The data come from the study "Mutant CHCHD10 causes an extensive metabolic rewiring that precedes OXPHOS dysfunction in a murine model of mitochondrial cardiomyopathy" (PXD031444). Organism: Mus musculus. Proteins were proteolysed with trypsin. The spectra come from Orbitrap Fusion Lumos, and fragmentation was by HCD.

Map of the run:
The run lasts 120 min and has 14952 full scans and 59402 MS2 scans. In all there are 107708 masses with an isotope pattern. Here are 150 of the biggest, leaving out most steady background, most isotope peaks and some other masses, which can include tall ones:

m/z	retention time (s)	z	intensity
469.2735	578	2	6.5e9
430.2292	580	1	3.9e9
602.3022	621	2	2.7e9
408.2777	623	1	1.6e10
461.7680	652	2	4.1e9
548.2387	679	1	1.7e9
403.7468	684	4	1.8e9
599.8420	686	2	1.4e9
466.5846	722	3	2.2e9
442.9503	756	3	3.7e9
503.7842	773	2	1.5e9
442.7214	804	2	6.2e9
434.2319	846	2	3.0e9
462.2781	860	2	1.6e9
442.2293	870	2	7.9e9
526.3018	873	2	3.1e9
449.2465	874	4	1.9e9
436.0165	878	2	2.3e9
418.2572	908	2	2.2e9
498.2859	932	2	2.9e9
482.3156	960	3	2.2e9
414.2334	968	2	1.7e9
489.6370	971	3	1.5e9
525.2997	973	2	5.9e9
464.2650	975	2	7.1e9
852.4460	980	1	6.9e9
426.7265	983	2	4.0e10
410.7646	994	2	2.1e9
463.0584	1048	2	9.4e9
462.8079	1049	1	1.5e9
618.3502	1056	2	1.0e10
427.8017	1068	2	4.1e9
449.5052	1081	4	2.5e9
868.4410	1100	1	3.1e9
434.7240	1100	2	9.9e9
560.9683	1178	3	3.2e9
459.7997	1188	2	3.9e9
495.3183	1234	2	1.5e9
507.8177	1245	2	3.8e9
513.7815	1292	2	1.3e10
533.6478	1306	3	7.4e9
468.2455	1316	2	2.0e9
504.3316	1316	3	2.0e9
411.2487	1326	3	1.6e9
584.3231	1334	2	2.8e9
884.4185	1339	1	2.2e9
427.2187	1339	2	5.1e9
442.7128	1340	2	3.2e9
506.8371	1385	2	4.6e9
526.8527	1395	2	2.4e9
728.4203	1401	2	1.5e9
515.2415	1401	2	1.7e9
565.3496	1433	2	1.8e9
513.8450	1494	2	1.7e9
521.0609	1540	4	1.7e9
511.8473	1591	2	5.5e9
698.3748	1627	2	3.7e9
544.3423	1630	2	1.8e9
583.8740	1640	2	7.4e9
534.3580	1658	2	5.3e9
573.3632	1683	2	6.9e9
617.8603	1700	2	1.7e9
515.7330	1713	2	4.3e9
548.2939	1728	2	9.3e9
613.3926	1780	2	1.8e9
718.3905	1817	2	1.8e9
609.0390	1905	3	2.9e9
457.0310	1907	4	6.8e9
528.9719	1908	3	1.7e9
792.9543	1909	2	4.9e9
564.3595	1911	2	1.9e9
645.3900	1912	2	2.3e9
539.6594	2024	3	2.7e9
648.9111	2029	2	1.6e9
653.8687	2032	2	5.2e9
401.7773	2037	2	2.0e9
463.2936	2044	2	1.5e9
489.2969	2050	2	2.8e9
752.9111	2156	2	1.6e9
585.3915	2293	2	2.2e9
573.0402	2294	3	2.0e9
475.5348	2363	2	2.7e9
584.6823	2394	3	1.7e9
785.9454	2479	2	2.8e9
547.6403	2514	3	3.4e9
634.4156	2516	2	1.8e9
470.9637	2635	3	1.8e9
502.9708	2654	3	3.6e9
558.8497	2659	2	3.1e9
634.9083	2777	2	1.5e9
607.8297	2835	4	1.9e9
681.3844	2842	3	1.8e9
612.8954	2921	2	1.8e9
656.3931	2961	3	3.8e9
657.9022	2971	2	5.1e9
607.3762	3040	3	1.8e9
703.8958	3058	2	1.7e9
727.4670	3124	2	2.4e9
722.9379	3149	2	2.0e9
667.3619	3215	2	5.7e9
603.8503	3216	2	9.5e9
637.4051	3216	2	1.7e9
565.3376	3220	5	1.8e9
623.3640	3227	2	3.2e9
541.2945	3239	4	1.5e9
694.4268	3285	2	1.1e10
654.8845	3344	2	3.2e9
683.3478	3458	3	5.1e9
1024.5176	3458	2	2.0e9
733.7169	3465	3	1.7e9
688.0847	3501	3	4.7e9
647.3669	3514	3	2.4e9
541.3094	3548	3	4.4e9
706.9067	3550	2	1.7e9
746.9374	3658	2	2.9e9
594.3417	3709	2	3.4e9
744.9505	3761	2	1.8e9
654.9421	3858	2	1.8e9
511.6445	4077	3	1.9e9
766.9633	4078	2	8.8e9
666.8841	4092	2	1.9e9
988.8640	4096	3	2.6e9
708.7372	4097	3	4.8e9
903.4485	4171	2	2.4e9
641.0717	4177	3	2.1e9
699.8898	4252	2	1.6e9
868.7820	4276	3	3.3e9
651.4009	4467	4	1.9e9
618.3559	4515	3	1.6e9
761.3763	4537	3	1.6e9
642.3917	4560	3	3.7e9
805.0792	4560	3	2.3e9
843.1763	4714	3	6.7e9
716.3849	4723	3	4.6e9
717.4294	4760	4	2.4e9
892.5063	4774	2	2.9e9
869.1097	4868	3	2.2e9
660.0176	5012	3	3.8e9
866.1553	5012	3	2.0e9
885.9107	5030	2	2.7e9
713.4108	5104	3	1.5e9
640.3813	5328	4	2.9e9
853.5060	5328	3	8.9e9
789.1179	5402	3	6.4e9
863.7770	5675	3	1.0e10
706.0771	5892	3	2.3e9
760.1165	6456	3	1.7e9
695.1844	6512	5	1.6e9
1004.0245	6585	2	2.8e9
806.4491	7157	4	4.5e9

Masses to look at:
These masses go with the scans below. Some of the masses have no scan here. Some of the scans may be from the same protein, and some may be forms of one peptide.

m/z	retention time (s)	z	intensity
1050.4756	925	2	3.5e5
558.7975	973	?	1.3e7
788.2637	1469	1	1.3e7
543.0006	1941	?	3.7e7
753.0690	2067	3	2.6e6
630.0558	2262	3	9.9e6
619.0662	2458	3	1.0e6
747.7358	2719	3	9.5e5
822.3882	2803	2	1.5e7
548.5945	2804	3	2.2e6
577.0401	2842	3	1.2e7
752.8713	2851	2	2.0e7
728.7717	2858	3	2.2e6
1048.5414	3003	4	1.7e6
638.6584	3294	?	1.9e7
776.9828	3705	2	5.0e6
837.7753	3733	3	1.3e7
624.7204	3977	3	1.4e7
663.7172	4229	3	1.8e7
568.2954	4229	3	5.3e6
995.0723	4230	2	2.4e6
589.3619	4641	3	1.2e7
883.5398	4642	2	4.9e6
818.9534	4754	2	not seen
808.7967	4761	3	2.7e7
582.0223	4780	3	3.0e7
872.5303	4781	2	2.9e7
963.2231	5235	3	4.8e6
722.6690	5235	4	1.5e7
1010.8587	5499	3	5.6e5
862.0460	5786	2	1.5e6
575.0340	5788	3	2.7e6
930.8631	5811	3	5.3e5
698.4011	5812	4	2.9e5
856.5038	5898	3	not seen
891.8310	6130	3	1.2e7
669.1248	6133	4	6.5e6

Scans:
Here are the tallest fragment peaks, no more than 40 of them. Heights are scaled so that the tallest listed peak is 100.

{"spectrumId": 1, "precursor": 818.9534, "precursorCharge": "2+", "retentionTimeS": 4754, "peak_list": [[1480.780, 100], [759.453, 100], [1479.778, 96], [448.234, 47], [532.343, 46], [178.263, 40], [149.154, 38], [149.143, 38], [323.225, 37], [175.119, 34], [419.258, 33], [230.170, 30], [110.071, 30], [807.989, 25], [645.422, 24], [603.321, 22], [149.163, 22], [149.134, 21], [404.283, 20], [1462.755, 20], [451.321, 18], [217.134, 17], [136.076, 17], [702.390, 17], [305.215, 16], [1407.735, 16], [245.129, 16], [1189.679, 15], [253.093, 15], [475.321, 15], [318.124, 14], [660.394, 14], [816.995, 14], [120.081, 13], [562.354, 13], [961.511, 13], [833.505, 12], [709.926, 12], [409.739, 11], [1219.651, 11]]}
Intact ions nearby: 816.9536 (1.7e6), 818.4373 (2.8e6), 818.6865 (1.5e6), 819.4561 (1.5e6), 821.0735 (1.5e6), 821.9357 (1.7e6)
Peak assignments:
y3	448.234
y1	175.119
intact tag	305.215
b9	1189.679
b2	475.321
y2-NH3	318.124
b3	562.354
b6	833.505
Best match: (tmtpro)-GLSLSALQDLC(cam)R (prob. 90%)
Protein: Troponin I, slow skeletal muscle (Tnni1, Q9WUZ5)

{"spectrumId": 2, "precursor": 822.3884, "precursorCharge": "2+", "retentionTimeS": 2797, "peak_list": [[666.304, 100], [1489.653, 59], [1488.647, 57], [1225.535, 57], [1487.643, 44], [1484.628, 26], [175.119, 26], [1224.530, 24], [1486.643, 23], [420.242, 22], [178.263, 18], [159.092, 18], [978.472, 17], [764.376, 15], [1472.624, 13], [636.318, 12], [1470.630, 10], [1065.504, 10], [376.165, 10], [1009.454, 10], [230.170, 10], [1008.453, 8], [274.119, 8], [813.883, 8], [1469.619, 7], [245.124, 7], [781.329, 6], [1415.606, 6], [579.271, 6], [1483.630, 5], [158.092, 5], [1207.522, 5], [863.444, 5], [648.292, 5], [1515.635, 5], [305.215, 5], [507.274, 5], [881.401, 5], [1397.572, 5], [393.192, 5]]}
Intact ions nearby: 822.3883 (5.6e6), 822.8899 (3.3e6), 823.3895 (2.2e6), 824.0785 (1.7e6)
Peak assignments:
y5	666.304
y1	175.119
y10	1224.530
b1	420.242
imm. W	159.092
b6	978.472
b4	764.376
b3	636.318
b7	1065.504
y3-NH3	376.165
y8 isotope	1009.454
y8	1008.453
int(SW)	274.119
y2-NH3	245.124
y6	781.329
y4	579.271
y1-NH3	158.092
b5	863.444
y5-H2O	648.292
intact tag	305.215
b2	507.274
y3	393.192
Best match: (tmtpro)-DSEQVDSWMSR (prob. 99%)
Protein: Spectrin alpha chain, erythrocytic 1 (Spta1, P08032)

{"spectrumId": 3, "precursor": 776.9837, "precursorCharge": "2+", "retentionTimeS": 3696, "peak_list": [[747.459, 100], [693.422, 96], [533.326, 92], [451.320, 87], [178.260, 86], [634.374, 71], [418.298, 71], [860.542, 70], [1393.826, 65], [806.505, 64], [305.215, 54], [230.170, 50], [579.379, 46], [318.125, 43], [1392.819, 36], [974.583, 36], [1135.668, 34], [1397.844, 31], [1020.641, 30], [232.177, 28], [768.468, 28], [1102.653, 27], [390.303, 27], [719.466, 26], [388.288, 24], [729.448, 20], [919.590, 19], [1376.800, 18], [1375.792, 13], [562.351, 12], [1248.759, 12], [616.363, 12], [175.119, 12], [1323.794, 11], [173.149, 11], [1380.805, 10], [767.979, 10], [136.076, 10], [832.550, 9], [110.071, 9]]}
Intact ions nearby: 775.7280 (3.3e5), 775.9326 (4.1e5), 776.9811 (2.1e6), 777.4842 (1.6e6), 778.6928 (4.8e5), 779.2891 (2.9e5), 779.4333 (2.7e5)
Peak assignments:
b4	747.459
y3	693.422
y1	451.320
b3	634.374
b5	860.542
y4	806.505
intact tag	305.215
y2	579.379
b6	974.583
p-NH3^2	768.468
b7	1102.653
a4	719.466
b4-H2O	729.448
y5	919.590
y2-NH3	562.351
b3-H2O	616.363
p-H2O^2	767.979
a5	832.550
Best match: (tmtpro)-ELSILNQK(tmtpro) (prob. 80%); or (tmtpro)-LESILNQK(tmtpro) (prob. 20%)
The order of two neighbouring residues is in doubt.
Protein: Zinc finger protein 251 (Zfp251, Q6PCX8), if the peptide is right

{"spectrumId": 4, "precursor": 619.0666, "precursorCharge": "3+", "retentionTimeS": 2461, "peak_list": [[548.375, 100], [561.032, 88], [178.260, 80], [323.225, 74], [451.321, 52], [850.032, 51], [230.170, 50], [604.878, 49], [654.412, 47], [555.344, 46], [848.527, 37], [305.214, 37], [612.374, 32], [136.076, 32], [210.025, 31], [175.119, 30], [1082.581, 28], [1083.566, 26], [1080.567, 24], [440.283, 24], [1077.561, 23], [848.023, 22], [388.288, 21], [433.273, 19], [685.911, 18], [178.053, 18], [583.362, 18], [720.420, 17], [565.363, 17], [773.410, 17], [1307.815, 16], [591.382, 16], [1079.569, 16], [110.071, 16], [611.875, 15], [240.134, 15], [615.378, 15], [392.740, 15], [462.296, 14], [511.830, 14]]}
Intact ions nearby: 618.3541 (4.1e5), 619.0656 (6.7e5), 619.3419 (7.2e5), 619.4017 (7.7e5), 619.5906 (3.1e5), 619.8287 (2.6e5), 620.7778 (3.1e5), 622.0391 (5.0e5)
Peak assignments:
y2	548.375
y1	451.321
b6^2	604.878
b7^2	654.412
b5^2	555.344
intact tag	305.214
b7	1307.815
b3^2	462.296
b4^2	511.830
Best match: (tmtpro)-GK(tmtpro)EVSVVPK(tmtpro) (prob. 99%)
Protein: Zinc finger FYVE domain-containing protein 1 (Zfyve1, Q810J8)

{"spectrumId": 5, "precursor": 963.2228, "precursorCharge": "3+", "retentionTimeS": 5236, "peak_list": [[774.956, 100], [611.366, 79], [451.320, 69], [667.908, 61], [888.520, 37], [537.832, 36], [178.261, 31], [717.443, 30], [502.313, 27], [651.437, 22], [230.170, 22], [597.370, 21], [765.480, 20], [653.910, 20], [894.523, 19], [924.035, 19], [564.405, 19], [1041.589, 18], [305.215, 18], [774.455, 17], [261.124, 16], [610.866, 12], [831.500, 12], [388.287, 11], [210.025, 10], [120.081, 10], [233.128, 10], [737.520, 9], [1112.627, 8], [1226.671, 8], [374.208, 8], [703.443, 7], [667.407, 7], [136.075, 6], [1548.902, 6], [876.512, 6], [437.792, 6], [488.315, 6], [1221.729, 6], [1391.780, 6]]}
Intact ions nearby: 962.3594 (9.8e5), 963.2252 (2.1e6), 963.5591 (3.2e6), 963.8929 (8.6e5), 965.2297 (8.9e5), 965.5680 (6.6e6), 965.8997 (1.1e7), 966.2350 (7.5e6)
Peak assignments:
b8^2	774.956
b5^2	611.366
y1	451.320
b6^2	667.908
b10^2	888.520
b4^2	537.832
b7^2	717.443
b3^2	502.313
y3	651.437
y4	765.480
y5	894.523
b11^2	924.035
y2	564.405
y6	1041.589
intact tag	305.215
b9^2	831.500
imm. F	120.081
b1	737.520
y7	1112.627
y8	1226.671
b8	1548.902
y5-H2O	876.512
b2^2	437.792
b5	1221.729
Best match: (tmtpro)-K(tmtpro)HEAFLVDLNAFENSIK(tmtpro) (prob. 99%)
Protein: Spectrin alpha chain, erythrocytic 1 (Spta1, P08032)

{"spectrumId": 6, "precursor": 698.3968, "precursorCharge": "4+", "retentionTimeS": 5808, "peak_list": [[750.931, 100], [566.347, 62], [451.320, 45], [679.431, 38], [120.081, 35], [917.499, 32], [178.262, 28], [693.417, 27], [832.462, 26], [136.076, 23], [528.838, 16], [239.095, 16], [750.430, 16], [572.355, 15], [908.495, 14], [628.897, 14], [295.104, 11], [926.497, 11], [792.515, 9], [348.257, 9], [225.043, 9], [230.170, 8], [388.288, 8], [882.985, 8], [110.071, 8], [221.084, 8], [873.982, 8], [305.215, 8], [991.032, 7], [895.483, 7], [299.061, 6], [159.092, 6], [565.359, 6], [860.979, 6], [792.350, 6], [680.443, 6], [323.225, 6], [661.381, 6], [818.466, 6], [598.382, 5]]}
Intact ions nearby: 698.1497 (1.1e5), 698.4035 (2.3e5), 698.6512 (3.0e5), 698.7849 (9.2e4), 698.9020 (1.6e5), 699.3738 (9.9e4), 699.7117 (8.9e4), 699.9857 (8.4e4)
Peak assignments:
b8^2	750.931
y2	566.347
y1	451.320
y3	679.431
imm. F	120.081
y13^2	917.499
b7^2	693.417
b9^2	832.462
imm. Y	136.076
b4^2	528.838
b5^2	572.355
y13-H2O^2	908.495
b6^2	628.897
b11^2	926.497
y4	792.515
b10^2	882.985
b10-H2O^2	873.982
intact tag	305.215
b12-H2O^2	991.032
Best match: (tmtpro)-K(tmtpro)GYVSLEDYTSFLIDK(tmtpro) (prob. 90%)
Protein: Spectrin alpha chain, erythrocytic 1 (Spta1, P08032)

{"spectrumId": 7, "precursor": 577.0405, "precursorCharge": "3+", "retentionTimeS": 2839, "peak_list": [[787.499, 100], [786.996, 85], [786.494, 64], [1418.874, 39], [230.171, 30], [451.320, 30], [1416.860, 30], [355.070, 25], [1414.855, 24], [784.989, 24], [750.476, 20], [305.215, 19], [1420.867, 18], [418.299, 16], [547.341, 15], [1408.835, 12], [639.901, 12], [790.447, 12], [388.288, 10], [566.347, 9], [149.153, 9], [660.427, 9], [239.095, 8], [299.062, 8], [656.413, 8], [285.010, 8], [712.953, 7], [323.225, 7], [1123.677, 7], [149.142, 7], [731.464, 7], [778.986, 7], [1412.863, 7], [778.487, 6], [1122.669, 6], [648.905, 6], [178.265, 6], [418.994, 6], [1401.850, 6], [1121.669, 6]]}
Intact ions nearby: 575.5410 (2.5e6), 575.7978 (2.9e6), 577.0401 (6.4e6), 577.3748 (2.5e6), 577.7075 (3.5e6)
Peak assignments:
y1	451.320
intact tag	305.215
b1	418.299
b2	547.341
b6^2	639.901
y2	566.347
b3	660.427
y6^2	656.413
b4	731.464
Best match: (tmtpro)-LEIAK(tmtpro)DK(tmtpro) (prob. 90%)
Protein: Spectrin alpha chain, erythrocytic 1 (Spta1, P08032)

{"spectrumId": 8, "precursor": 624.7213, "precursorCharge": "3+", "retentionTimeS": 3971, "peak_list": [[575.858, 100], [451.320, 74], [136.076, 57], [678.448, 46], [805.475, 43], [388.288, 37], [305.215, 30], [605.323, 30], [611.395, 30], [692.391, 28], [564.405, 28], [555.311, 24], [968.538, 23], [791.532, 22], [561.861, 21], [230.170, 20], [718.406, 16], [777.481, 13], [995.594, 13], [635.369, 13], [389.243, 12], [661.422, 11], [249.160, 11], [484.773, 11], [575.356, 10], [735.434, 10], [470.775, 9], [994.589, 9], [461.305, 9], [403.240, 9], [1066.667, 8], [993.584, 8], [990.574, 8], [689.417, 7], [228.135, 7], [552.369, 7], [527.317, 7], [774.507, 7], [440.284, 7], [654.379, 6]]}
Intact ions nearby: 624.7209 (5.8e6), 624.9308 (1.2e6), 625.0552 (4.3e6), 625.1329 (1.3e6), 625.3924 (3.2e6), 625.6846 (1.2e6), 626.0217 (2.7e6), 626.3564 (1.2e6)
Peak assignments:
y1	451.320
imm. Y	136.076
y3	678.448
b5	805.475
intact tag	305.215
b4	692.391
y2	564.405
b6	968.538
y4	791.532
a5	777.481
b3	635.369
y3-NH3	661.422
b6^2	484.773
b5^2	403.240
int(IN)	228.135
y4-NH3	774.507
Best match: K(tmtpro)SDGIYIINLK(tmtpro) (prob. 90%); or (tmtpro)-KSDGIYIINLK(tmtpro) (prob. 10%)
Positional isomers that this scan does not fully resolve.
Protein: Small ribosomal subunit protein uS2 (Rpsa, P14206)

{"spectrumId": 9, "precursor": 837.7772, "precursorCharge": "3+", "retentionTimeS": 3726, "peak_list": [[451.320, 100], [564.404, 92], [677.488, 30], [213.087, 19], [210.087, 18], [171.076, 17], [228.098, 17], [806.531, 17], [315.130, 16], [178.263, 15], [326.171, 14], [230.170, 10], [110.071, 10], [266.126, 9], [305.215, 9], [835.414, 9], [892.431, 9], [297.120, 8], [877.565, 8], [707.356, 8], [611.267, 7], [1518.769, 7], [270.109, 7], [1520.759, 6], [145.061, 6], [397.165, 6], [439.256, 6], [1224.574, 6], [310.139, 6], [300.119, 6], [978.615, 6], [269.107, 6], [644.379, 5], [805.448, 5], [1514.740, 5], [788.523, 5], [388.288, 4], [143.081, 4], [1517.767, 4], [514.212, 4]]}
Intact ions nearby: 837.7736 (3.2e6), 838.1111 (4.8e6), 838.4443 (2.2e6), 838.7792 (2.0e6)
Peak assignments:
y1	451.320
y2	564.404
y3	677.488
int(PD)	213.087
b3-H2O	228.098
y4	806.531
b4-H2O	315.130
int(PDL)	326.171
imm. H	110.071
int(HQ)	266.126
intact tag	305.215
y5	877.565
int(PDLLMH)	707.356
int(PPDTAE)	611.267
b2	145.061
int(MHQ)	397.165
int(PDLL)	439.256
b12	1224.574
int(PPD)	310.139
int(SPD)	300.119
y6	978.615
int(MH)	269.107
y9^2	644.379
y12^2	805.448
y4-H2O	788.523
int(PDTAE)	514.212
Best match: GSTSPDLLMHQGPPDTAEIIK(tmtpro) (prob. 90%)
Protein: Alpha-ketoglutarate dehydrogenase component 4 (Kgd4, Q9CQX8)

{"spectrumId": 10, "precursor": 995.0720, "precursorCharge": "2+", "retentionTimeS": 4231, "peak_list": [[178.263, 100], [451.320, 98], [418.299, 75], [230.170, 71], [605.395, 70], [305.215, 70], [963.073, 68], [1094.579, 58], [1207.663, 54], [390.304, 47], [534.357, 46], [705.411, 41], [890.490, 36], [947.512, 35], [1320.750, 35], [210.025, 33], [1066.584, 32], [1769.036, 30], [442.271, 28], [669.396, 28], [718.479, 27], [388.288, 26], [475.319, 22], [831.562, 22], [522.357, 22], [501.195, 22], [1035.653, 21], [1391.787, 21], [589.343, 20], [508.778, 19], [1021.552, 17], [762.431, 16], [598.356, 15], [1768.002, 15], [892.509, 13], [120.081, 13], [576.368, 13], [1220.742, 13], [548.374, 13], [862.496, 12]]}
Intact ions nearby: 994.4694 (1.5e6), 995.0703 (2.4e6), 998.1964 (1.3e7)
Peak assignments:
y1	451.320
b1	418.299
y3-CH4SO	605.395
intact tag	305.215
p-CH4SO^2	963.073
b8	1094.579
b9	1207.663
a1	390.304
y2-CH4SO	534.357
b4	705.411
b6	890.490
b7	947.512
b10	1320.750
a8	1066.584
y3	669.396
y4-CH4SO	718.479
b2	475.319
y5-CH4SO	831.562
y7-CH4SO	1035.653
b11	1391.787
b5	762.431
y2	598.356
imm. F	120.081
b3	576.368
a3	548.374
a6	862.496
Best match: (tmtpro)-IGTEGQGFLIAM(ox)K(tmtpro) (prob. 99%)
Protein: Isobutyryl-CoA dehydrogenase, mitochondrial (Acad8, Q9D7B6)

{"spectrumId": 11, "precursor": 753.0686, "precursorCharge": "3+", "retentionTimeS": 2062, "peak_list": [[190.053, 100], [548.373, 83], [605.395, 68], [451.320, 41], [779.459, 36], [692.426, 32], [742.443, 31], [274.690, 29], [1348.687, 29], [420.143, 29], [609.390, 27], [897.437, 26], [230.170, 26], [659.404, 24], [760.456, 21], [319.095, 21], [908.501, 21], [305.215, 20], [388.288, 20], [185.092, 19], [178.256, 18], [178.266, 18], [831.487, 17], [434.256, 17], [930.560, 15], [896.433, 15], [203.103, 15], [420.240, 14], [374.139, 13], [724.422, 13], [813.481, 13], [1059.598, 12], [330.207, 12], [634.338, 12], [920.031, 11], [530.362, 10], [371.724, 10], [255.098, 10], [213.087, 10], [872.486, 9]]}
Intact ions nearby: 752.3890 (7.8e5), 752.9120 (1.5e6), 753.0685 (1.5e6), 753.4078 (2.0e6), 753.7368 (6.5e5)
Peak assignments:
b1	190.053
y2	548.373
y3	605.395
y1	451.320
y5	779.459
y4	692.426
y2^2	274.690
b3	420.143
int(PK(tmtpro)E)	659.404
int(ETPK(tmtpro))	760.456
b2	319.095
y6	908.501
intact tag	305.215
int(PK(tmtpro)ETA)	831.487
int(PK(tmtpro)ETAV)	930.560
y2-H2O	530.362
b2-CH4SO	255.098
Best match: (ac)-M(ox)ETPK(tmtpro)ETAVESSGPK(tmtpro) (prob. 99%)
Protein: Spectrin alpha chain, erythrocytic 1 (Spta1, P08032)

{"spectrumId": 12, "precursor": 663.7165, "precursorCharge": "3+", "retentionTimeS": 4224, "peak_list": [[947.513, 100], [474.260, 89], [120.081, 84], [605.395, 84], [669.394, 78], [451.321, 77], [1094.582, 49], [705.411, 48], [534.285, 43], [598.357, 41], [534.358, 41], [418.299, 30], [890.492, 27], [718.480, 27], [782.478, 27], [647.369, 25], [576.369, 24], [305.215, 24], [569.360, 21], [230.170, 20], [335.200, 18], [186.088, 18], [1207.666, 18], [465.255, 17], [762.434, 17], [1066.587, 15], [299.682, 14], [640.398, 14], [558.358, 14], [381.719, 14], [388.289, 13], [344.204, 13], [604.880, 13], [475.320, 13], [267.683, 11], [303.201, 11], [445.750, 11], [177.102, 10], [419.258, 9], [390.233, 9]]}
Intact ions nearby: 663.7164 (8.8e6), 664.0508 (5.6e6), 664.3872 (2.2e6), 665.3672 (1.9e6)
Same neutral mass as scan 10, in a different charge state and at about the same time. Recurring here: that scan's b5, b6, b7, b8, b9, y1, y2 and y3.
Peak assignments:
b7	947.513
imm. F	120.081
y3-CH4SO	605.395
y3	669.394
y1	451.321
b8	1094.582
b4	705.411
y2	598.357
y2-CH4SO	534.358
b1	418.299
b6	890.492
y4-CH4SO	718.480
y4	782.478
b3	576.369
intact tag	305.215
y3^2	335.200
int(GQ)	186.088
b9	1207.666
b5	762.434
a8	1066.587
y2^2	299.682
b3-H2O	558.358
b2	475.320
y2-CH4SO^2	267.683
y3-CH4SO^2	303.201
Best match: (tmtpro)-IGTEGQGFLIAM(ox)K(tmtpro) (prob. 99%)
Protein: Isobutyryl-CoA dehydrogenase, mitochondrial (Acad8, Q9D7B6)

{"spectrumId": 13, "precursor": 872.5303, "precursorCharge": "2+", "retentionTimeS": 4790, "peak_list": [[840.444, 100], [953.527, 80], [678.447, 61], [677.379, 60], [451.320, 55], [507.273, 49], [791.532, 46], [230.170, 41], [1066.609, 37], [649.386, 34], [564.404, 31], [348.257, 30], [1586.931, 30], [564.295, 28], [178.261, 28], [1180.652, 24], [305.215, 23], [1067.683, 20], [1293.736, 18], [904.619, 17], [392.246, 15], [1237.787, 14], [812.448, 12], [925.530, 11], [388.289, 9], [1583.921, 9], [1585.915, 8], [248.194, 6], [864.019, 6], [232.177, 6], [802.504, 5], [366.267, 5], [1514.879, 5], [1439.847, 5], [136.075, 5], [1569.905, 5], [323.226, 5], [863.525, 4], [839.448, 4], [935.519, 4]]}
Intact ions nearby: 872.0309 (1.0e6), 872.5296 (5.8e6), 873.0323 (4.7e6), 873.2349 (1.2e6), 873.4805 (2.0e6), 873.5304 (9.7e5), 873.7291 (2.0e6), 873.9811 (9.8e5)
Compared with scan 8, the neutral mass is about 128.10 Da lighter. Recurring here: scan 8's y1, y2, y3 and y4. Moved by the same mass: scan 8's b3 to 507.273 (b2 here), b4 to 564.295 (b3 here), b5 to 677.379 (b4 here), b6 to 840.444 (b5 here).
Peak assignments:
b5	840.444
b6	953.527
y3	678.447
b4	677.379
y1	451.320
b2	507.273
y4	791.532
b7	1066.609
a4	649.386
y2	564.404
b3	564.295
b8	1180.652
intact tag	305.215
y6	1067.683
b9	1293.736
y5	904.619
b1	392.246
y8	1237.787
a5	812.448
a6	925.530
p-NH3^2	864.019
imm. Y	136.075
p-H2O^2	863.525
b6-H2O	935.519
Best match: (tmtpro)-SDGIYIINLK(tmtpro) (prob. 99%)
Protein: Small ribosomal subunit protein uS2 (Rpsa, P14206)

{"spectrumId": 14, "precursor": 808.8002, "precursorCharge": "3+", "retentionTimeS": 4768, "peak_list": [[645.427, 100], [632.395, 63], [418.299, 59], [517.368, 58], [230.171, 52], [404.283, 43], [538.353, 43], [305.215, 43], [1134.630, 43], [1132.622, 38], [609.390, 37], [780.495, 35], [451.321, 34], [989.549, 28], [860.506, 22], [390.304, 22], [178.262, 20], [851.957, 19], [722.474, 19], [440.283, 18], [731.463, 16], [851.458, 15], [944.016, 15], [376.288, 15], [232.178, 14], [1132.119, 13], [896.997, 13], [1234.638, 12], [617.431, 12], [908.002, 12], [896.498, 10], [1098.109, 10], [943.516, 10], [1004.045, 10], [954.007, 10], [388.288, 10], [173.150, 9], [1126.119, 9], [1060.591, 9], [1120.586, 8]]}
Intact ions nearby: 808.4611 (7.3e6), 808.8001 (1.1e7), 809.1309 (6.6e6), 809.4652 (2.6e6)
Peak assignments:
y2	538.353
intact tag	305.215
y1	451.321
b4	860.506
b3	731.463
b13^2 isotope	944.016
b13^2	943.516
Best match: (tmtpro)-NRREIDNTLQNINSK(tmtpro) selected as M+1 (prob. 35%); or (tmtpro)-VIPRTGAWTASVSAANSK(tmtpro) (prob. 5%); or anything else (prob. 60%)
More than one peptide fits the precursor and some of the fragments.
Protein: Spectrin alpha chain, erythrocytic 1 (Spta1, P08032), if the peptide is right

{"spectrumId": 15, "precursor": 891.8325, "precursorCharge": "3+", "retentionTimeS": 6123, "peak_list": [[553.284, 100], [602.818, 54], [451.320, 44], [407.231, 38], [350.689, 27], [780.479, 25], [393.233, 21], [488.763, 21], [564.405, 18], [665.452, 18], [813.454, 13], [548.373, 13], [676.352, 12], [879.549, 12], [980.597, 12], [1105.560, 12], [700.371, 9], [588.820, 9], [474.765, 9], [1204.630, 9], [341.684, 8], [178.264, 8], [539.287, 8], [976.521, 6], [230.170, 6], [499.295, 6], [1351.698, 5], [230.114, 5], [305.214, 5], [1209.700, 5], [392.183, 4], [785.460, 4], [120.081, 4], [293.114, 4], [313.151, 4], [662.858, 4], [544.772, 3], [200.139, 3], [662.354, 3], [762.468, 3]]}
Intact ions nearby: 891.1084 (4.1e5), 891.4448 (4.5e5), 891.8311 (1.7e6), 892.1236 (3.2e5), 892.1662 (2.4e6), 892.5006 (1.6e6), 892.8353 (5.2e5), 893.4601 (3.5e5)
Peak assignments:
b7^2	553.284
b8^2	602.818
y1	451.320
b5^2	407.231
b4^2	350.689
y4	780.479
b6^2	488.763
y2	564.405
y3	665.452
b5	813.454
b9^2	676.352
y5	879.549
y6	980.597
b7	1105.560
b4	700.371
b8	1204.630
b4-H2O^2	341.684
b6	976.521
b2	499.295
b9	1351.698
int(TQ)	230.114
intact tag	305.214
y8	1209.700
int(YEV)	392.183
a5	785.460
imm. F	120.081
int(YE)	293.114
b7-NH3^2	544.772
y4-H2O	762.468
Best match: (tmtpro)-GHSNIYEVFLTQTVDTLK(tmtpro) (prob. 99%)
Protein: Ubiquitin-like protein ISG15 (Isg15, Q64339)

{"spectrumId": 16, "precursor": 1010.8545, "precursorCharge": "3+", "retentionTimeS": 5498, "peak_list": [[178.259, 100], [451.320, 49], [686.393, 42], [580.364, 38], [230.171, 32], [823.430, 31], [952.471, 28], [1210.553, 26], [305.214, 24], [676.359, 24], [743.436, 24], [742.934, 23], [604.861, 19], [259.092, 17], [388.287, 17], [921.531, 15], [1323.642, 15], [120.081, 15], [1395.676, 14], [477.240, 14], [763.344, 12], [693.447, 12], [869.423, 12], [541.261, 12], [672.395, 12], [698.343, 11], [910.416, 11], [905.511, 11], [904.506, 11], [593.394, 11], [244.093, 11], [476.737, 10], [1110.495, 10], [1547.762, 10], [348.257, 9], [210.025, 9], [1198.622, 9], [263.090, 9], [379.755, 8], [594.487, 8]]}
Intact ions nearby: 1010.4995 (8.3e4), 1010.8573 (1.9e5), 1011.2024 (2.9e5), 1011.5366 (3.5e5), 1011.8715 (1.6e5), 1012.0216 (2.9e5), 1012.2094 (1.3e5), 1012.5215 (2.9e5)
Peak assignments:
y1	451.320
y2	580.364
b4	823.430
b5	952.471
b7	1210.553
intact tag	305.214
b3	676.359
y5	921.531
b8	1323.642
imm. F	120.081
y3	693.447
y5-NH3 isotope	905.511
y5-NH3	904.506
Best match: (tmtpro)-QQDFEEELAVNEIM(ox)LNNLEK(tmtpro) (prob. 90%)
Protein: Spectrin alpha chain, erythrocytic 1 (Spta1, P08032)

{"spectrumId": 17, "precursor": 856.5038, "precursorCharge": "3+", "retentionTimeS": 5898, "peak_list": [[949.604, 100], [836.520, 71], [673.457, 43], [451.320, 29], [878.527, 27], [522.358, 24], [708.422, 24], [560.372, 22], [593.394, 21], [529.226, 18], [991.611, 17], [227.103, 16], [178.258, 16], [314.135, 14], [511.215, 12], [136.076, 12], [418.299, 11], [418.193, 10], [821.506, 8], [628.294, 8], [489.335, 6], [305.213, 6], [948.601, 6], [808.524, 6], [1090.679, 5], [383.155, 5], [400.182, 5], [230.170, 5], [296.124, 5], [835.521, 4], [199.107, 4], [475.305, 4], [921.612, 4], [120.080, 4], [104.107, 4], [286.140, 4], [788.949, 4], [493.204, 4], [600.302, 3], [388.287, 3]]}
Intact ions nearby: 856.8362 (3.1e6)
Peak assignments:
b6	949.604
b5	836.520
b4	673.457
y1	451.320
y6	878.527
y2	522.358
y4	708.422
b3	560.372
y3	593.394
int(PESSQ)	529.226
y7	991.611
int(PE)	227.103
int(PES)	314.135
imm. Y	136.076
b1	418.299
y5	821.506
int(PESSQV)	628.294
b2	489.335
intact tag	305.213
a5	808.524
y8	1090.679
int(PES-H2O)	296.124
int(PE-CO)	199.107
a6	921.612
int(GLD)	286.140
Best match: (tmtpro)-IAALYIPESSQVIGLDAAK(tmtpro) (prob. 99%)
Protein: Dystonin (Dst, Q91ZU6)

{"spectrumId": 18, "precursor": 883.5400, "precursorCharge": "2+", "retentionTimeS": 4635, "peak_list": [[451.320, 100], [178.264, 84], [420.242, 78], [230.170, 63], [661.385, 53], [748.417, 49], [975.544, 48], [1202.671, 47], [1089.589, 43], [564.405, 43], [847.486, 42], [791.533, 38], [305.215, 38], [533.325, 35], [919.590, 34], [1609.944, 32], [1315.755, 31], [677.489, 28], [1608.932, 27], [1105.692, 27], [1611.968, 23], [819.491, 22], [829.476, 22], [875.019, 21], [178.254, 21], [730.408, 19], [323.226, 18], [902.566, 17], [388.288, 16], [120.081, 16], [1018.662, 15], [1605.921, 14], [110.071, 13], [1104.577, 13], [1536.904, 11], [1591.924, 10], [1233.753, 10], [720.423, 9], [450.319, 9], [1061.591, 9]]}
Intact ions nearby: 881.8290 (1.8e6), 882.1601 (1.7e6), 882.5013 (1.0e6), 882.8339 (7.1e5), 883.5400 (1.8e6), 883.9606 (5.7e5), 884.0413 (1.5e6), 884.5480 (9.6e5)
Peak assignments:
y1	451.320
b1	420.242
b3	661.385
b4	748.417
b6	975.544
b8	1202.671
b7	1089.589
y2	564.405
b5	847.486
y4	791.533
intact tag	305.215
b2	533.325
y5	919.590
b9	1315.755
y3	677.489
y7	1105.692
a5	819.491
b5-H2O	829.476
p-NH3^2	875.019
b4-H2O	730.408
y5-NH3	902.566
y6	1018.662
y8	1233.753
a4	720.423
a7	1061.591
Best match: (tmtpro)-DLQSVQNLLK(tmtpro) (prob. 99%)
Protein: Spectrin alpha chain, erythrocytic 1 (Spta1, P08032)

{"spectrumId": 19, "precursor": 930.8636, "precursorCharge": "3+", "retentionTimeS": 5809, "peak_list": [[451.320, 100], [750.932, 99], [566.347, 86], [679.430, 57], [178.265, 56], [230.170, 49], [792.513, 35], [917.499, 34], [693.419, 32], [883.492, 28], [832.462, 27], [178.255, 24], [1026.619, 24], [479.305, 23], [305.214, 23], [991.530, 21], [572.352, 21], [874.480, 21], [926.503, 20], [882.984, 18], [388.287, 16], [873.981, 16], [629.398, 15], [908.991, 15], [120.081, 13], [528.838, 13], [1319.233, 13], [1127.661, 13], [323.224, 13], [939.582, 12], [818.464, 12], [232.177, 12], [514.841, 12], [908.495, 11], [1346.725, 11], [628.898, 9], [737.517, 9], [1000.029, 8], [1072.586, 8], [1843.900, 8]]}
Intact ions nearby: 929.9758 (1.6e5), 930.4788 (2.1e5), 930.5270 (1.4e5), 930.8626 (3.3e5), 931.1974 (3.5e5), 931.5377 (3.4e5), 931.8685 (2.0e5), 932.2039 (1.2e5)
The same neutral mass as scan 6, at another charge and at about the same time. Shared peaks include scan 6's b9^2, b10^2, b11^2, y1, y2, y3, y4 and y13^2.
Peak assignments:
y1	451.320
b8^2	750.932
y2	566.347
y3	679.430
y4	792.513
y13^2	917.499
b7^2	693.419
b10^2 isotope	883.492
b9^2	832.462
y6	1026.619
b3^2	479.305
intact tag	305.214
b12-NH3^2	991.530
b5^2	572.352
b10-NH3^2	874.480
b11^2	926.503
b10^2	882.984
b10-H2O^2	873.981
y13-H2O^2 isotope	908.991
imm. F	120.081
b4^2	528.838
y7	1127.661
y5	939.582
y13-H2O^2	908.495
b6^2	628.898
b1	737.517
b12^2	1000.029
Best match: (tmtpro)-K(tmtpro)GYVSLEDYTSFLIDK(tmtpro) (prob. 99%)
Protein: Spectrin alpha chain, erythrocytic 1 (Spta1, P08032)

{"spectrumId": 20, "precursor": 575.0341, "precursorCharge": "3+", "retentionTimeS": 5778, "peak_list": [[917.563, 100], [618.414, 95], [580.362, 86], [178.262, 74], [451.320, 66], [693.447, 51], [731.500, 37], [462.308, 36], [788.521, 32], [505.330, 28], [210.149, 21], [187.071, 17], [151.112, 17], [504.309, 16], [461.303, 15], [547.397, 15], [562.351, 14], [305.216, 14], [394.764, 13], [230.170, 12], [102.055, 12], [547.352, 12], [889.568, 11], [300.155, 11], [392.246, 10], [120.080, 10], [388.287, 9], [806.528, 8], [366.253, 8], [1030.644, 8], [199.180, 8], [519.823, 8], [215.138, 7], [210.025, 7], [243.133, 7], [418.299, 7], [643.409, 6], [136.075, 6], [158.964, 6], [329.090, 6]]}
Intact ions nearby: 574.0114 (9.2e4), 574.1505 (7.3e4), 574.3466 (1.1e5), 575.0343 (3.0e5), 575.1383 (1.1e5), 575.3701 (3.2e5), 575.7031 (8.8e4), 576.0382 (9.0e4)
Peak assignments:
b6	917.563
b3	618.414
y2	580.362
y1	451.320
y3	693.447
b4	731.500
b5	788.521
b2	505.330
int(GE)	187.071
y2-H2O	562.351
intact tag	305.216
y4-H2O^2	394.764
imm. E	102.055
a6	889.568
int(IGE)	300.155
b1	392.246
y4	806.528
b7	1030.644
int(EI-CO)	215.138
int(EI)	243.133
Best match: (tmtpro)-SILIGEILEK(tmtpro) (prob. 99%)
Protein: mRNA cap guanine-N(7) methyltransferase (Rnmt, Q9D0L8)

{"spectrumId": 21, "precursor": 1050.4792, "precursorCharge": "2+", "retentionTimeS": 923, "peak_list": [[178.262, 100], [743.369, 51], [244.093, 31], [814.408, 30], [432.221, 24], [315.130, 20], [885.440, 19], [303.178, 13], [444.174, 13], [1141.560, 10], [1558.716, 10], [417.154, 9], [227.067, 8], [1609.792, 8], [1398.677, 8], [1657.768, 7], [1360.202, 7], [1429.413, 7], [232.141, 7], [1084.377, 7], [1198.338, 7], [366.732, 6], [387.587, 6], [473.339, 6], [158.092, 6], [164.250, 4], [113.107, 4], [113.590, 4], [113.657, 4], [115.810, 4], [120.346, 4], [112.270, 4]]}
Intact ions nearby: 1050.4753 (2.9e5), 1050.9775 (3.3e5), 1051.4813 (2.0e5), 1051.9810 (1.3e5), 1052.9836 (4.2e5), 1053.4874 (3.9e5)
Peak assignments:
y7	743.369
b2	244.093
y8	814.408
y4	432.221
b3	315.130
y9	885.440
y3	303.178
b4	444.174
y11	1141.560
int(C(cam)QQ)	417.154
b2-NH3	227.067
y2	232.141
y1-NH3	158.092
Best match: DQAEVC(cam)QQQQAAPVDEAGR (prob. 99%)
Protein: Spectrin alpha chain, erythrocytic 1 (Spta1, P08032)

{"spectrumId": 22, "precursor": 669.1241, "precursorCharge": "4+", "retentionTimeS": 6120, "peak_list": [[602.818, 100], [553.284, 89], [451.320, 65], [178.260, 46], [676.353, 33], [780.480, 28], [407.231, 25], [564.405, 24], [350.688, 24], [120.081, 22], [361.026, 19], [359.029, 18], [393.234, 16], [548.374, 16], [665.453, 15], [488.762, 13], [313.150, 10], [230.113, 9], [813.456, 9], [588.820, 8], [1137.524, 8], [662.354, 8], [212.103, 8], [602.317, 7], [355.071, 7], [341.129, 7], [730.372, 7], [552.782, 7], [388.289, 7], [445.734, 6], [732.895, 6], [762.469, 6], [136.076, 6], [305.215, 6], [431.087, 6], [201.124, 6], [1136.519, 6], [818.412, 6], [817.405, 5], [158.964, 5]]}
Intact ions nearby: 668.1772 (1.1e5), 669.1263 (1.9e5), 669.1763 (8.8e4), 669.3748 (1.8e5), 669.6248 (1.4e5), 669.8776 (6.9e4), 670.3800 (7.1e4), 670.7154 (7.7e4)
The same neutral mass as scan 15, at another charge and at about the same time. The peaks in common include scan 15's b6^2, b7^2, b8^2, b9^2, y1, y2, y3 and y4.
Peak assignments:
b8^2	602.818
b7^2	553.284
y1	451.320
b9^2	676.353
y4	780.480
b5^2	407.231
y2	564.405
b4^2	350.688
imm. F	120.081
y3	665.453
b6^2	488.762
int(TQ)	230.113
b5	813.456
int(TQ-H2O)	212.103
b10^2	732.895
y4-H2O	762.469
imm. Y	136.076
intact tag	305.215
int(TV)	201.124
Best match: (tmtpro)-GHSNIYEVFLTQTVDTLK(tmtpro) (prob. 99%)
Protein: Ubiquitin-like protein ISG15 (Isg15, Q64339)

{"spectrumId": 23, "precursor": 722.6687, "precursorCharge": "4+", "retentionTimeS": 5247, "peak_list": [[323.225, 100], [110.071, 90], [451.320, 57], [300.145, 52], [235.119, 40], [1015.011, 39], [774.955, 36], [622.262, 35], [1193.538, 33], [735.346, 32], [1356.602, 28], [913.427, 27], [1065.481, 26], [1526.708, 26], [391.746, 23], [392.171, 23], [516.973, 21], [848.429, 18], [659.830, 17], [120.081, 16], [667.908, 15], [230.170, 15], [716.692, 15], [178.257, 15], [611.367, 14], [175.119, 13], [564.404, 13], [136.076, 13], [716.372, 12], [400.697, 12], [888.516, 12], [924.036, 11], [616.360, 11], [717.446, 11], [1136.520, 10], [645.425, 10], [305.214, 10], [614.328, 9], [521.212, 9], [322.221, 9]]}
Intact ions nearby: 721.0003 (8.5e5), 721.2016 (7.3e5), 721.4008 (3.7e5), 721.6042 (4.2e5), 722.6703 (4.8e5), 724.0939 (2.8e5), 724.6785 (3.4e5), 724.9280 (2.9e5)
Same neutral mass as scan 5, in a different charge state and at about the same time. Recurring here: that scan's b5^2, b6^2, b7^2, b8^2, b10^2, b11^2, y1 and y2.
Peak assignments:
imm. H	110.071
y1	451.320
b8^2	774.955
b8^3	516.973
imm. F	120.081
b6^2	667.908
b5^2	611.367
y2	564.404
b10^2	888.516
b11^2	924.036
b11^3	616.360
b7^2	717.446
intact tag	305.214
Best match: (tmtpro)-K(tmtpro)HEAFLVDLNAFENSIK(tmtpro) (prob. 99%)
Protein: Spectrin alpha chain, erythrocytic 1 (Spta1, P08032)

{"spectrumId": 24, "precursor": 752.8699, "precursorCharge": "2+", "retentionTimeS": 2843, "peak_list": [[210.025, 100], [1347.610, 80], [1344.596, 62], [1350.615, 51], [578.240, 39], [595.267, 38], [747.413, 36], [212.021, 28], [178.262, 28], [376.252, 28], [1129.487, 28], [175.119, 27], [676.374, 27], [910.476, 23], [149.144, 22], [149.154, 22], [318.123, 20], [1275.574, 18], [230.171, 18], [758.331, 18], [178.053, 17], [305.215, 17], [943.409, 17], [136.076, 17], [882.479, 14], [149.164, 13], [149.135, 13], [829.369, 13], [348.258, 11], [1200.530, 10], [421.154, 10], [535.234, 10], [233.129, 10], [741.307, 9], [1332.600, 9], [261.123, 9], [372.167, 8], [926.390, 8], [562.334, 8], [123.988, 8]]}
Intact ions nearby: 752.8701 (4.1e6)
Peak assignments:
y4-NH3	578.240
y4	595.267
b4	747.413
b1	376.252
y8	1129.487
y1	175.119
b3	676.374
b5	910.476
y2-NH3	318.123
y5	758.331
intact tag	305.215
y7	943.409
imm. Y	136.076
a5	882.479
y6	829.369
a1	348.258
int(PYC(cam))	421.154
int(WNAY)	535.234
y5-NH3	741.307
int(WNA)	372.167
y7-NH3	926.390
b2	562.334
Best match: (tmtpro)-AWNAYPYC(cam)R (prob. 99%)
Protein: Phosphatidylinositol transfer protein alpha isoform (Pitpna, P53810) (or a close relative)

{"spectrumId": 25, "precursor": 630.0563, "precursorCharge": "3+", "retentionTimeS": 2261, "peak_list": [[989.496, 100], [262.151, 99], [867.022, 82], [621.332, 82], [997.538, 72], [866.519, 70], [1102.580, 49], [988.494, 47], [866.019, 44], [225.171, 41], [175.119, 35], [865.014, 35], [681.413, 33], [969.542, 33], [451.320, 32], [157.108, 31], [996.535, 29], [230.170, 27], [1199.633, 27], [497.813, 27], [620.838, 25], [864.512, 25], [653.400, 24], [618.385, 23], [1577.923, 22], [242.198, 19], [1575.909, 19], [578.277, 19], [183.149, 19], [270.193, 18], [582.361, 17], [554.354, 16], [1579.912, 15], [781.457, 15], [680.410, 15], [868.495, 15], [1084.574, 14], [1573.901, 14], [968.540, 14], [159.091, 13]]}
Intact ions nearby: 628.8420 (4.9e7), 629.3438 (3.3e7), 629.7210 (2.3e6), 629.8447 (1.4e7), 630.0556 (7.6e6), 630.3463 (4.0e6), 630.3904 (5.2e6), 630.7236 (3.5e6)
Peak assignments:
y1	451.320
b3^2	497.813
y3	653.400
b5^2	618.385
y2	582.361
b4^2	554.354
y4	781.457
Best match: (tmtpro)-QK(tmtpro)EIQAMK(tmtpro) (prob. 90%)
Protein: Spectrin alpha chain, erythrocytic 1 (Spta1, P08032)

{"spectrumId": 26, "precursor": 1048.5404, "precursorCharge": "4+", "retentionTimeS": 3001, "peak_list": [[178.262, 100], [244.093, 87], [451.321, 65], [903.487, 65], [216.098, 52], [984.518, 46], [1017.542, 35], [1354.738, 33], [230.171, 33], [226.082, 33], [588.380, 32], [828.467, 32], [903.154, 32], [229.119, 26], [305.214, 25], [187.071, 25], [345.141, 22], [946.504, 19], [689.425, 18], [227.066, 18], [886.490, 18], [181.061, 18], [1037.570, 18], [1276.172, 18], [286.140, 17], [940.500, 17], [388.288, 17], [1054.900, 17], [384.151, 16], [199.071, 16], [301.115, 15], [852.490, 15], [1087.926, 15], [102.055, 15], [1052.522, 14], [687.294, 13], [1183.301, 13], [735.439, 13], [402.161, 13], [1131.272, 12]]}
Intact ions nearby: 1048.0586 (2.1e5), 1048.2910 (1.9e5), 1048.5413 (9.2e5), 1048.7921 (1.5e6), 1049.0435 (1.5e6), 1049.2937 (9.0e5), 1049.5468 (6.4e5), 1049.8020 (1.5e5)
Peak assignments:
b2	244.093
y1	451.321
y15^3 isotope	903.487
a2	216.098
b2-H2O	226.082
y2	588.380
y9^2	828.467
y15^3	903.154
int(VE)	229.119
intact tag	305.214
int(GE)	187.071
b3	345.141
y3	689.425
b2-NH3	227.066
y6	1037.570
int(EGV)	286.140
y19^3	1054.900
b4-H2O	384.151
int(GGGE)	301.115
y4	852.490
y20^3	1087.926
imm. E	102.055
int(PYEK(tmtpro)DD)	1052.522
y7^2	735.439
b4	402.161
Best match: NETGGGEGVEVLVNEPYEK(tmtpro)DDGEK(tmtpro)GQYTHK(tmtpro) (prob. 90%)
Protein: Phosphatidylinositol transfer protein alpha isoform (Pitpna, P53810)

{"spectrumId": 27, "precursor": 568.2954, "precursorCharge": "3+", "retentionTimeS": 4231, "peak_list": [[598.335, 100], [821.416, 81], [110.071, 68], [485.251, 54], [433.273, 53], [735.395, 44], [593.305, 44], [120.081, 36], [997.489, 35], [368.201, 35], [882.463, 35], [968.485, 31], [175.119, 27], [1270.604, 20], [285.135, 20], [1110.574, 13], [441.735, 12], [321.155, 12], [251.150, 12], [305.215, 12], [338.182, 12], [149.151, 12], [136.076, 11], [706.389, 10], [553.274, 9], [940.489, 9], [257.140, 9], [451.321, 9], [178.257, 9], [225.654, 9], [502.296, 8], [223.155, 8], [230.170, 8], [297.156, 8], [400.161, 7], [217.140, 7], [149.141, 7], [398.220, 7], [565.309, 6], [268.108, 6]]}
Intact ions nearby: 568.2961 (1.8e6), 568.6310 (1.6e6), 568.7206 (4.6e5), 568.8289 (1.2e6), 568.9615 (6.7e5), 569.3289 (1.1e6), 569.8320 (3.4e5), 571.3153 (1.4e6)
Peak assignments:
y4	598.335
b4	821.416
imm. H	110.071
y3	485.251
b1	433.273
y5	735.395
b2	593.305
imm. F	120.081
y7	997.489
y5^2	368.201
y6	882.463
b5	968.485
y1	175.119
y9	1270.604
int(FH)	285.135
y8	1110.574
y6^2	441.735
y2-NH3	321.155
int(HL)	251.150
intact tag	305.215
y2	338.182
imm. Y	136.076
b3	706.389
b6^2	553.274
a5	940.489
int(FH-CO)	257.140
int(HL-CO)	223.155
int(DFH)	400.161
int(FHL)	398.220
a2	565.309
Best match: (tmtpro)-QC(cam)LDFHLFYR (prob. 99%)
Protein: Spectrin alpha chain, erythrocytic 1 (Spta1, P08032)

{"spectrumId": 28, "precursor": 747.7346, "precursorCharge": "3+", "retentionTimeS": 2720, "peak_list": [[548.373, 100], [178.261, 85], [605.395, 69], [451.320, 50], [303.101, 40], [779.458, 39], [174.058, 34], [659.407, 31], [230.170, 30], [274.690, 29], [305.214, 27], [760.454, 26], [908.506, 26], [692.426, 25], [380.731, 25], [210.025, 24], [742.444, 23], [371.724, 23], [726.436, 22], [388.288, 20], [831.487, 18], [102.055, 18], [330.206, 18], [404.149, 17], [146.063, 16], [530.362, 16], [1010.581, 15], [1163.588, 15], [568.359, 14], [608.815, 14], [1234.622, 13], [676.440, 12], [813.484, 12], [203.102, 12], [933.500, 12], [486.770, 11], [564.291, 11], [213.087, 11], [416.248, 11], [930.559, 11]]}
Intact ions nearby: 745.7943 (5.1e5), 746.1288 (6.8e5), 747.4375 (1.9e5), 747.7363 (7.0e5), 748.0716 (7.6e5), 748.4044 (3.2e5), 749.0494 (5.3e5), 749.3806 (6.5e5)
Relative to scan 11, the neutral mass is about 16.00 Da lighter. Shared peaks include scan 11's y1, y2, y2^2, y3, y4, y5 and y6. Shifted by that mass: scan 11's b2 to 303.101, b3 to 404.149.
Peak assignments:
y2	548.373
y3	605.395
y1	451.320
b2	303.101
y5	779.458
b1	174.058
int(PK(tmtpro)E)	659.407
y2^2	274.690
intact tag	305.214
int(ETPK(tmtpro))	760.454
y6	908.506
y4	692.426
int(PK(tmtpro)ETA)	831.487
imm. E	102.055
b3	404.149
a1	146.063
y2-H2O	530.362
b7	1163.588
b8-H2O^2	608.815
b8	1234.622
b5	933.500
int(PK(tmtpro)ETAV)	930.559
Best match: (ac)-METPK(tmtpro)ETAVESSGPK(tmtpro) (prob. 99%)
Protein: Spectrin alpha chain, erythrocytic 1 (Spta1, P08032)

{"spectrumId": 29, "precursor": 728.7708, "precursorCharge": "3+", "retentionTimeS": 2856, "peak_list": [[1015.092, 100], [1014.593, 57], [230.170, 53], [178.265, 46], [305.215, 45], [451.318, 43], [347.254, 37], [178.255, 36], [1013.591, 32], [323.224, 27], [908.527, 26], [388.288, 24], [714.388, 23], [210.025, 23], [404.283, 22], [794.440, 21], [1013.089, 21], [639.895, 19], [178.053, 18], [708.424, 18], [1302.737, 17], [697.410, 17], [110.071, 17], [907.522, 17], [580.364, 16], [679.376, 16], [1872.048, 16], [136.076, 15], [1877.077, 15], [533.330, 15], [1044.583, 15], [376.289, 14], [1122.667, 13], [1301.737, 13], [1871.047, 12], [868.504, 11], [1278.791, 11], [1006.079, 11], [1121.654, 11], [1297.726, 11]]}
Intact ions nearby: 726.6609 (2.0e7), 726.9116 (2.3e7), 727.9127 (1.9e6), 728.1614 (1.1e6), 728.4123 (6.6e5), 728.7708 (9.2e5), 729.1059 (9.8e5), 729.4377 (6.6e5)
Peak assignments:
intact tag	305.215
y1	451.318
b1	404.283
b4	794.440
y3	708.424
imm. H	110.071
b5	907.522
y2	580.364
b2	533.330
b6	1044.583
a1	376.289
Best match: (tmtpro)-VENFIHK(tmtpro)QEK(tmtpro) (prob. 99%)
Protein: Phosphatidylinositol transfer protein alpha isoform (Pitpna, P53810)

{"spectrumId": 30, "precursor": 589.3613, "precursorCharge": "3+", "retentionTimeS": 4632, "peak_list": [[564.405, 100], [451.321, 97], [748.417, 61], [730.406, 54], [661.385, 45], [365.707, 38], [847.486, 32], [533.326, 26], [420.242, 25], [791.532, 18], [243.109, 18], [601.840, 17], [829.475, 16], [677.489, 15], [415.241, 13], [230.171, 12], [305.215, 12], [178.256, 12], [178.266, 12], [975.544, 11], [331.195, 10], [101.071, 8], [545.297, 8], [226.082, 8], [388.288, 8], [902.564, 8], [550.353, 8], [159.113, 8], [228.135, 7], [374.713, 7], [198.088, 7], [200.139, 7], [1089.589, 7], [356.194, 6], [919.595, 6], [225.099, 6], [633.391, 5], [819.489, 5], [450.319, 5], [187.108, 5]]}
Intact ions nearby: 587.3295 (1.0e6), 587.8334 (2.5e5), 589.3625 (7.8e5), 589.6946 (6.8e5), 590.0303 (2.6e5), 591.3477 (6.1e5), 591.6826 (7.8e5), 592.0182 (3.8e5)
Same neutral mass as scan 18, in a different charge state and at about the same time. The peaks in common include that scan's b5, b6, b7, y1, y2, y3, y4 and y5.
Peak assignments:
y2	564.405
y1	451.321
b4	748.417
b4-H2O	730.406
b3	661.385
b5	847.486
b2	533.326
b1	420.242
y4	791.532
int(QN)	243.109
b5-H2O	829.475
y3	677.489
intact tag	305.215
b6	975.544
imm. Q	101.071
y5-NH3	902.564
int(SV-CO)	159.113
int(VQ)	228.135
int(VQ-CO)	200.139
b7	1089.589
int(QNL)	356.194
y5	919.595
a3	633.391
a5	819.489
int(SV)	187.108
Best match: (tmtpro)-DLQSVQNLLK(tmtpro) (prob. 99%)
Protein: Spectrin alpha chain, erythrocytic 1 (Spta1, P08032)

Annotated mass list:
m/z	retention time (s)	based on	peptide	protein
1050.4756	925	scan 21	DQAEVC(cam)QQQQAAPVDEAGR	Spta1
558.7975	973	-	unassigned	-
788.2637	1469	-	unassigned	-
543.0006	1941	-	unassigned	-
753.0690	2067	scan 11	(ac)-M(ox)ETPK(tmtpro)ETAVESSGPK(tmtpro)	Spta1
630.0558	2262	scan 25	(tmtpro)-QK(tmtpro)EIQAMK(tmtpro)	Spta1
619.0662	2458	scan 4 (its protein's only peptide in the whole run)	(tmtpro)-GK(tmtpro)EVSVVPK(tmtpro)	Zfyve1 (rests on one peptide)
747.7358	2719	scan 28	(ac)-METPK(tmtpro)ETAVESSGPK(tmtpro)	Spta1
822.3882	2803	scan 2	(tmtpro)-DSEQVDSWMSR	Spta1
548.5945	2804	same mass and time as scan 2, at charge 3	(tmtpro)-DSEQVDSWMSR	Spta1
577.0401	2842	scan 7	(tmtpro)-LEIAK(tmtpro)DK(tmtpro)	Spta1
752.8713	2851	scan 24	(tmtpro)-AWNAYPYC(cam)R	Pitpna (or a close relative)
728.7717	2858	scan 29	(tmtpro)-VENFIHK(tmtpro)QEK(tmtpro)	Pitpna
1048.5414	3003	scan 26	NETGGGEGVEVLVNEPYEK(tmtpro)DDGEK(tmtpro)GQYTHK(tmtpro)	Pitpna
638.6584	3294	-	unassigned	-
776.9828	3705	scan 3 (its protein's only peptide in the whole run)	(tmtpro)-ELSILNQK(tmtpro) (uncertain)	Zfp251, if the peptide is right (rests on one peptide)
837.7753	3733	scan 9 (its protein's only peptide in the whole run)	GSTSPDLLMHQGPPDTAEIIK(tmtpro)	Kgd4 (rests on one peptide)
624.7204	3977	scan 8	K(tmtpro)SDGIYIINLK(tmtpro) (site uncertain)	Rpsa
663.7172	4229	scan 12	(tmtpro)-IGTEGQGFLIAM(ox)K(tmtpro)	Acad8
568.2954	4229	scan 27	(tmtpro)-QC(cam)LDFHLFYR	Spta1
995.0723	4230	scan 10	(tmtpro)-IGTEGQGFLIAM(ox)K(tmtpro)	Acad8
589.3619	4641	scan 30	(tmtpro)-DLQSVQNLLK(tmtpro)	Spta1
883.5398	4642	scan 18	(tmtpro)-DLQSVQNLLK(tmtpro)	Spta1
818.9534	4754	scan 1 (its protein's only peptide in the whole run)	(tmtpro)-GLSLSALQDLC(cam)R	Tnni1 (rests on one peptide)
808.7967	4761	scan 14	(tmtpro)-NRREIDNTLQNINSK(tmtpro) selected as M+1 (only a guess)	Spta1, if the peptide is right
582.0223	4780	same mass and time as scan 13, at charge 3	(tmtpro)-SDGIYIINLK(tmtpro)	Rpsa
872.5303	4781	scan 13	(tmtpro)-SDGIYIINLK(tmtpro)	Rpsa
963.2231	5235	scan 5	(tmtpro)-K(tmtpro)HEAFLVDLNAFENSIK(tmtpro)	Spta1
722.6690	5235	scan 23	(tmtpro)-K(tmtpro)HEAFLVDLNAFENSIK(tmtpro)	Spta1
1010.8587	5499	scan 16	(tmtpro)-QQDFEEELAVNEIM(ox)LNNLEK(tmtpro)	Spta1
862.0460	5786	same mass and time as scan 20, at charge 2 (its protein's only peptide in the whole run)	(tmtpro)-SILIGEILEK(tmtpro)	Rnmt (rests on one peptide)
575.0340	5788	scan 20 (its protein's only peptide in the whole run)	(tmtpro)-SILIGEILEK(tmtpro)	Rnmt (rests on one peptide)
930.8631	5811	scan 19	(tmtpro)-K(tmtpro)GYVSLEDYTSFLIDK(tmtpro)	Spta1
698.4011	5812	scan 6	(tmtpro)-K(tmtpro)GYVSLEDYTSFLIDK(tmtpro)	Spta1
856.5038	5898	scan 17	(tmtpro)-IAALYIPESSQVIGLDAAK(tmtpro)	Dst
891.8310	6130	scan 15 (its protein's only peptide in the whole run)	(tmtpro)-GHSNIYEVFLTQTVDTLK(tmtpro)	Isg15 (rests on one peptide)
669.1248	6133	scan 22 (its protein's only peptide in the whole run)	(tmtpro)-GHSNIYEVFLTQTVDTLK(tmtpro)	Isg15 (rests on one peptide)

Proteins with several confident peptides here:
- Scans 2, 5, 6, 7, 11, 16, 18, 19, 21, 23, 25, 27, 28 and 30: 10 peptides of Spectrin alpha chain, erythrocytic 1 (Spta1, P08032). These scans cover residues 1-15, 72-78, 472-492, 621-640, 938-954, 958-976, 1742-1751, 2199-2206 and 2327-2342 of its 2415 residues. Scan 14 may belong here too.
- Scans 8 and 13: 2 peptides of Small ribosomal subunit protein uS2 (Rpsa, P14206). These scans cover residues 42-52 of its 295 residues.
- Scans 24, 26 and 29: 3 peptides of Phosphatidylinositol transfer protein alpha isoform (Pitpna, P53810). These scans cover residues 32-61, 88-96 and 210-219 of its 271 residues. 1 of the peptides could also come from a close relative.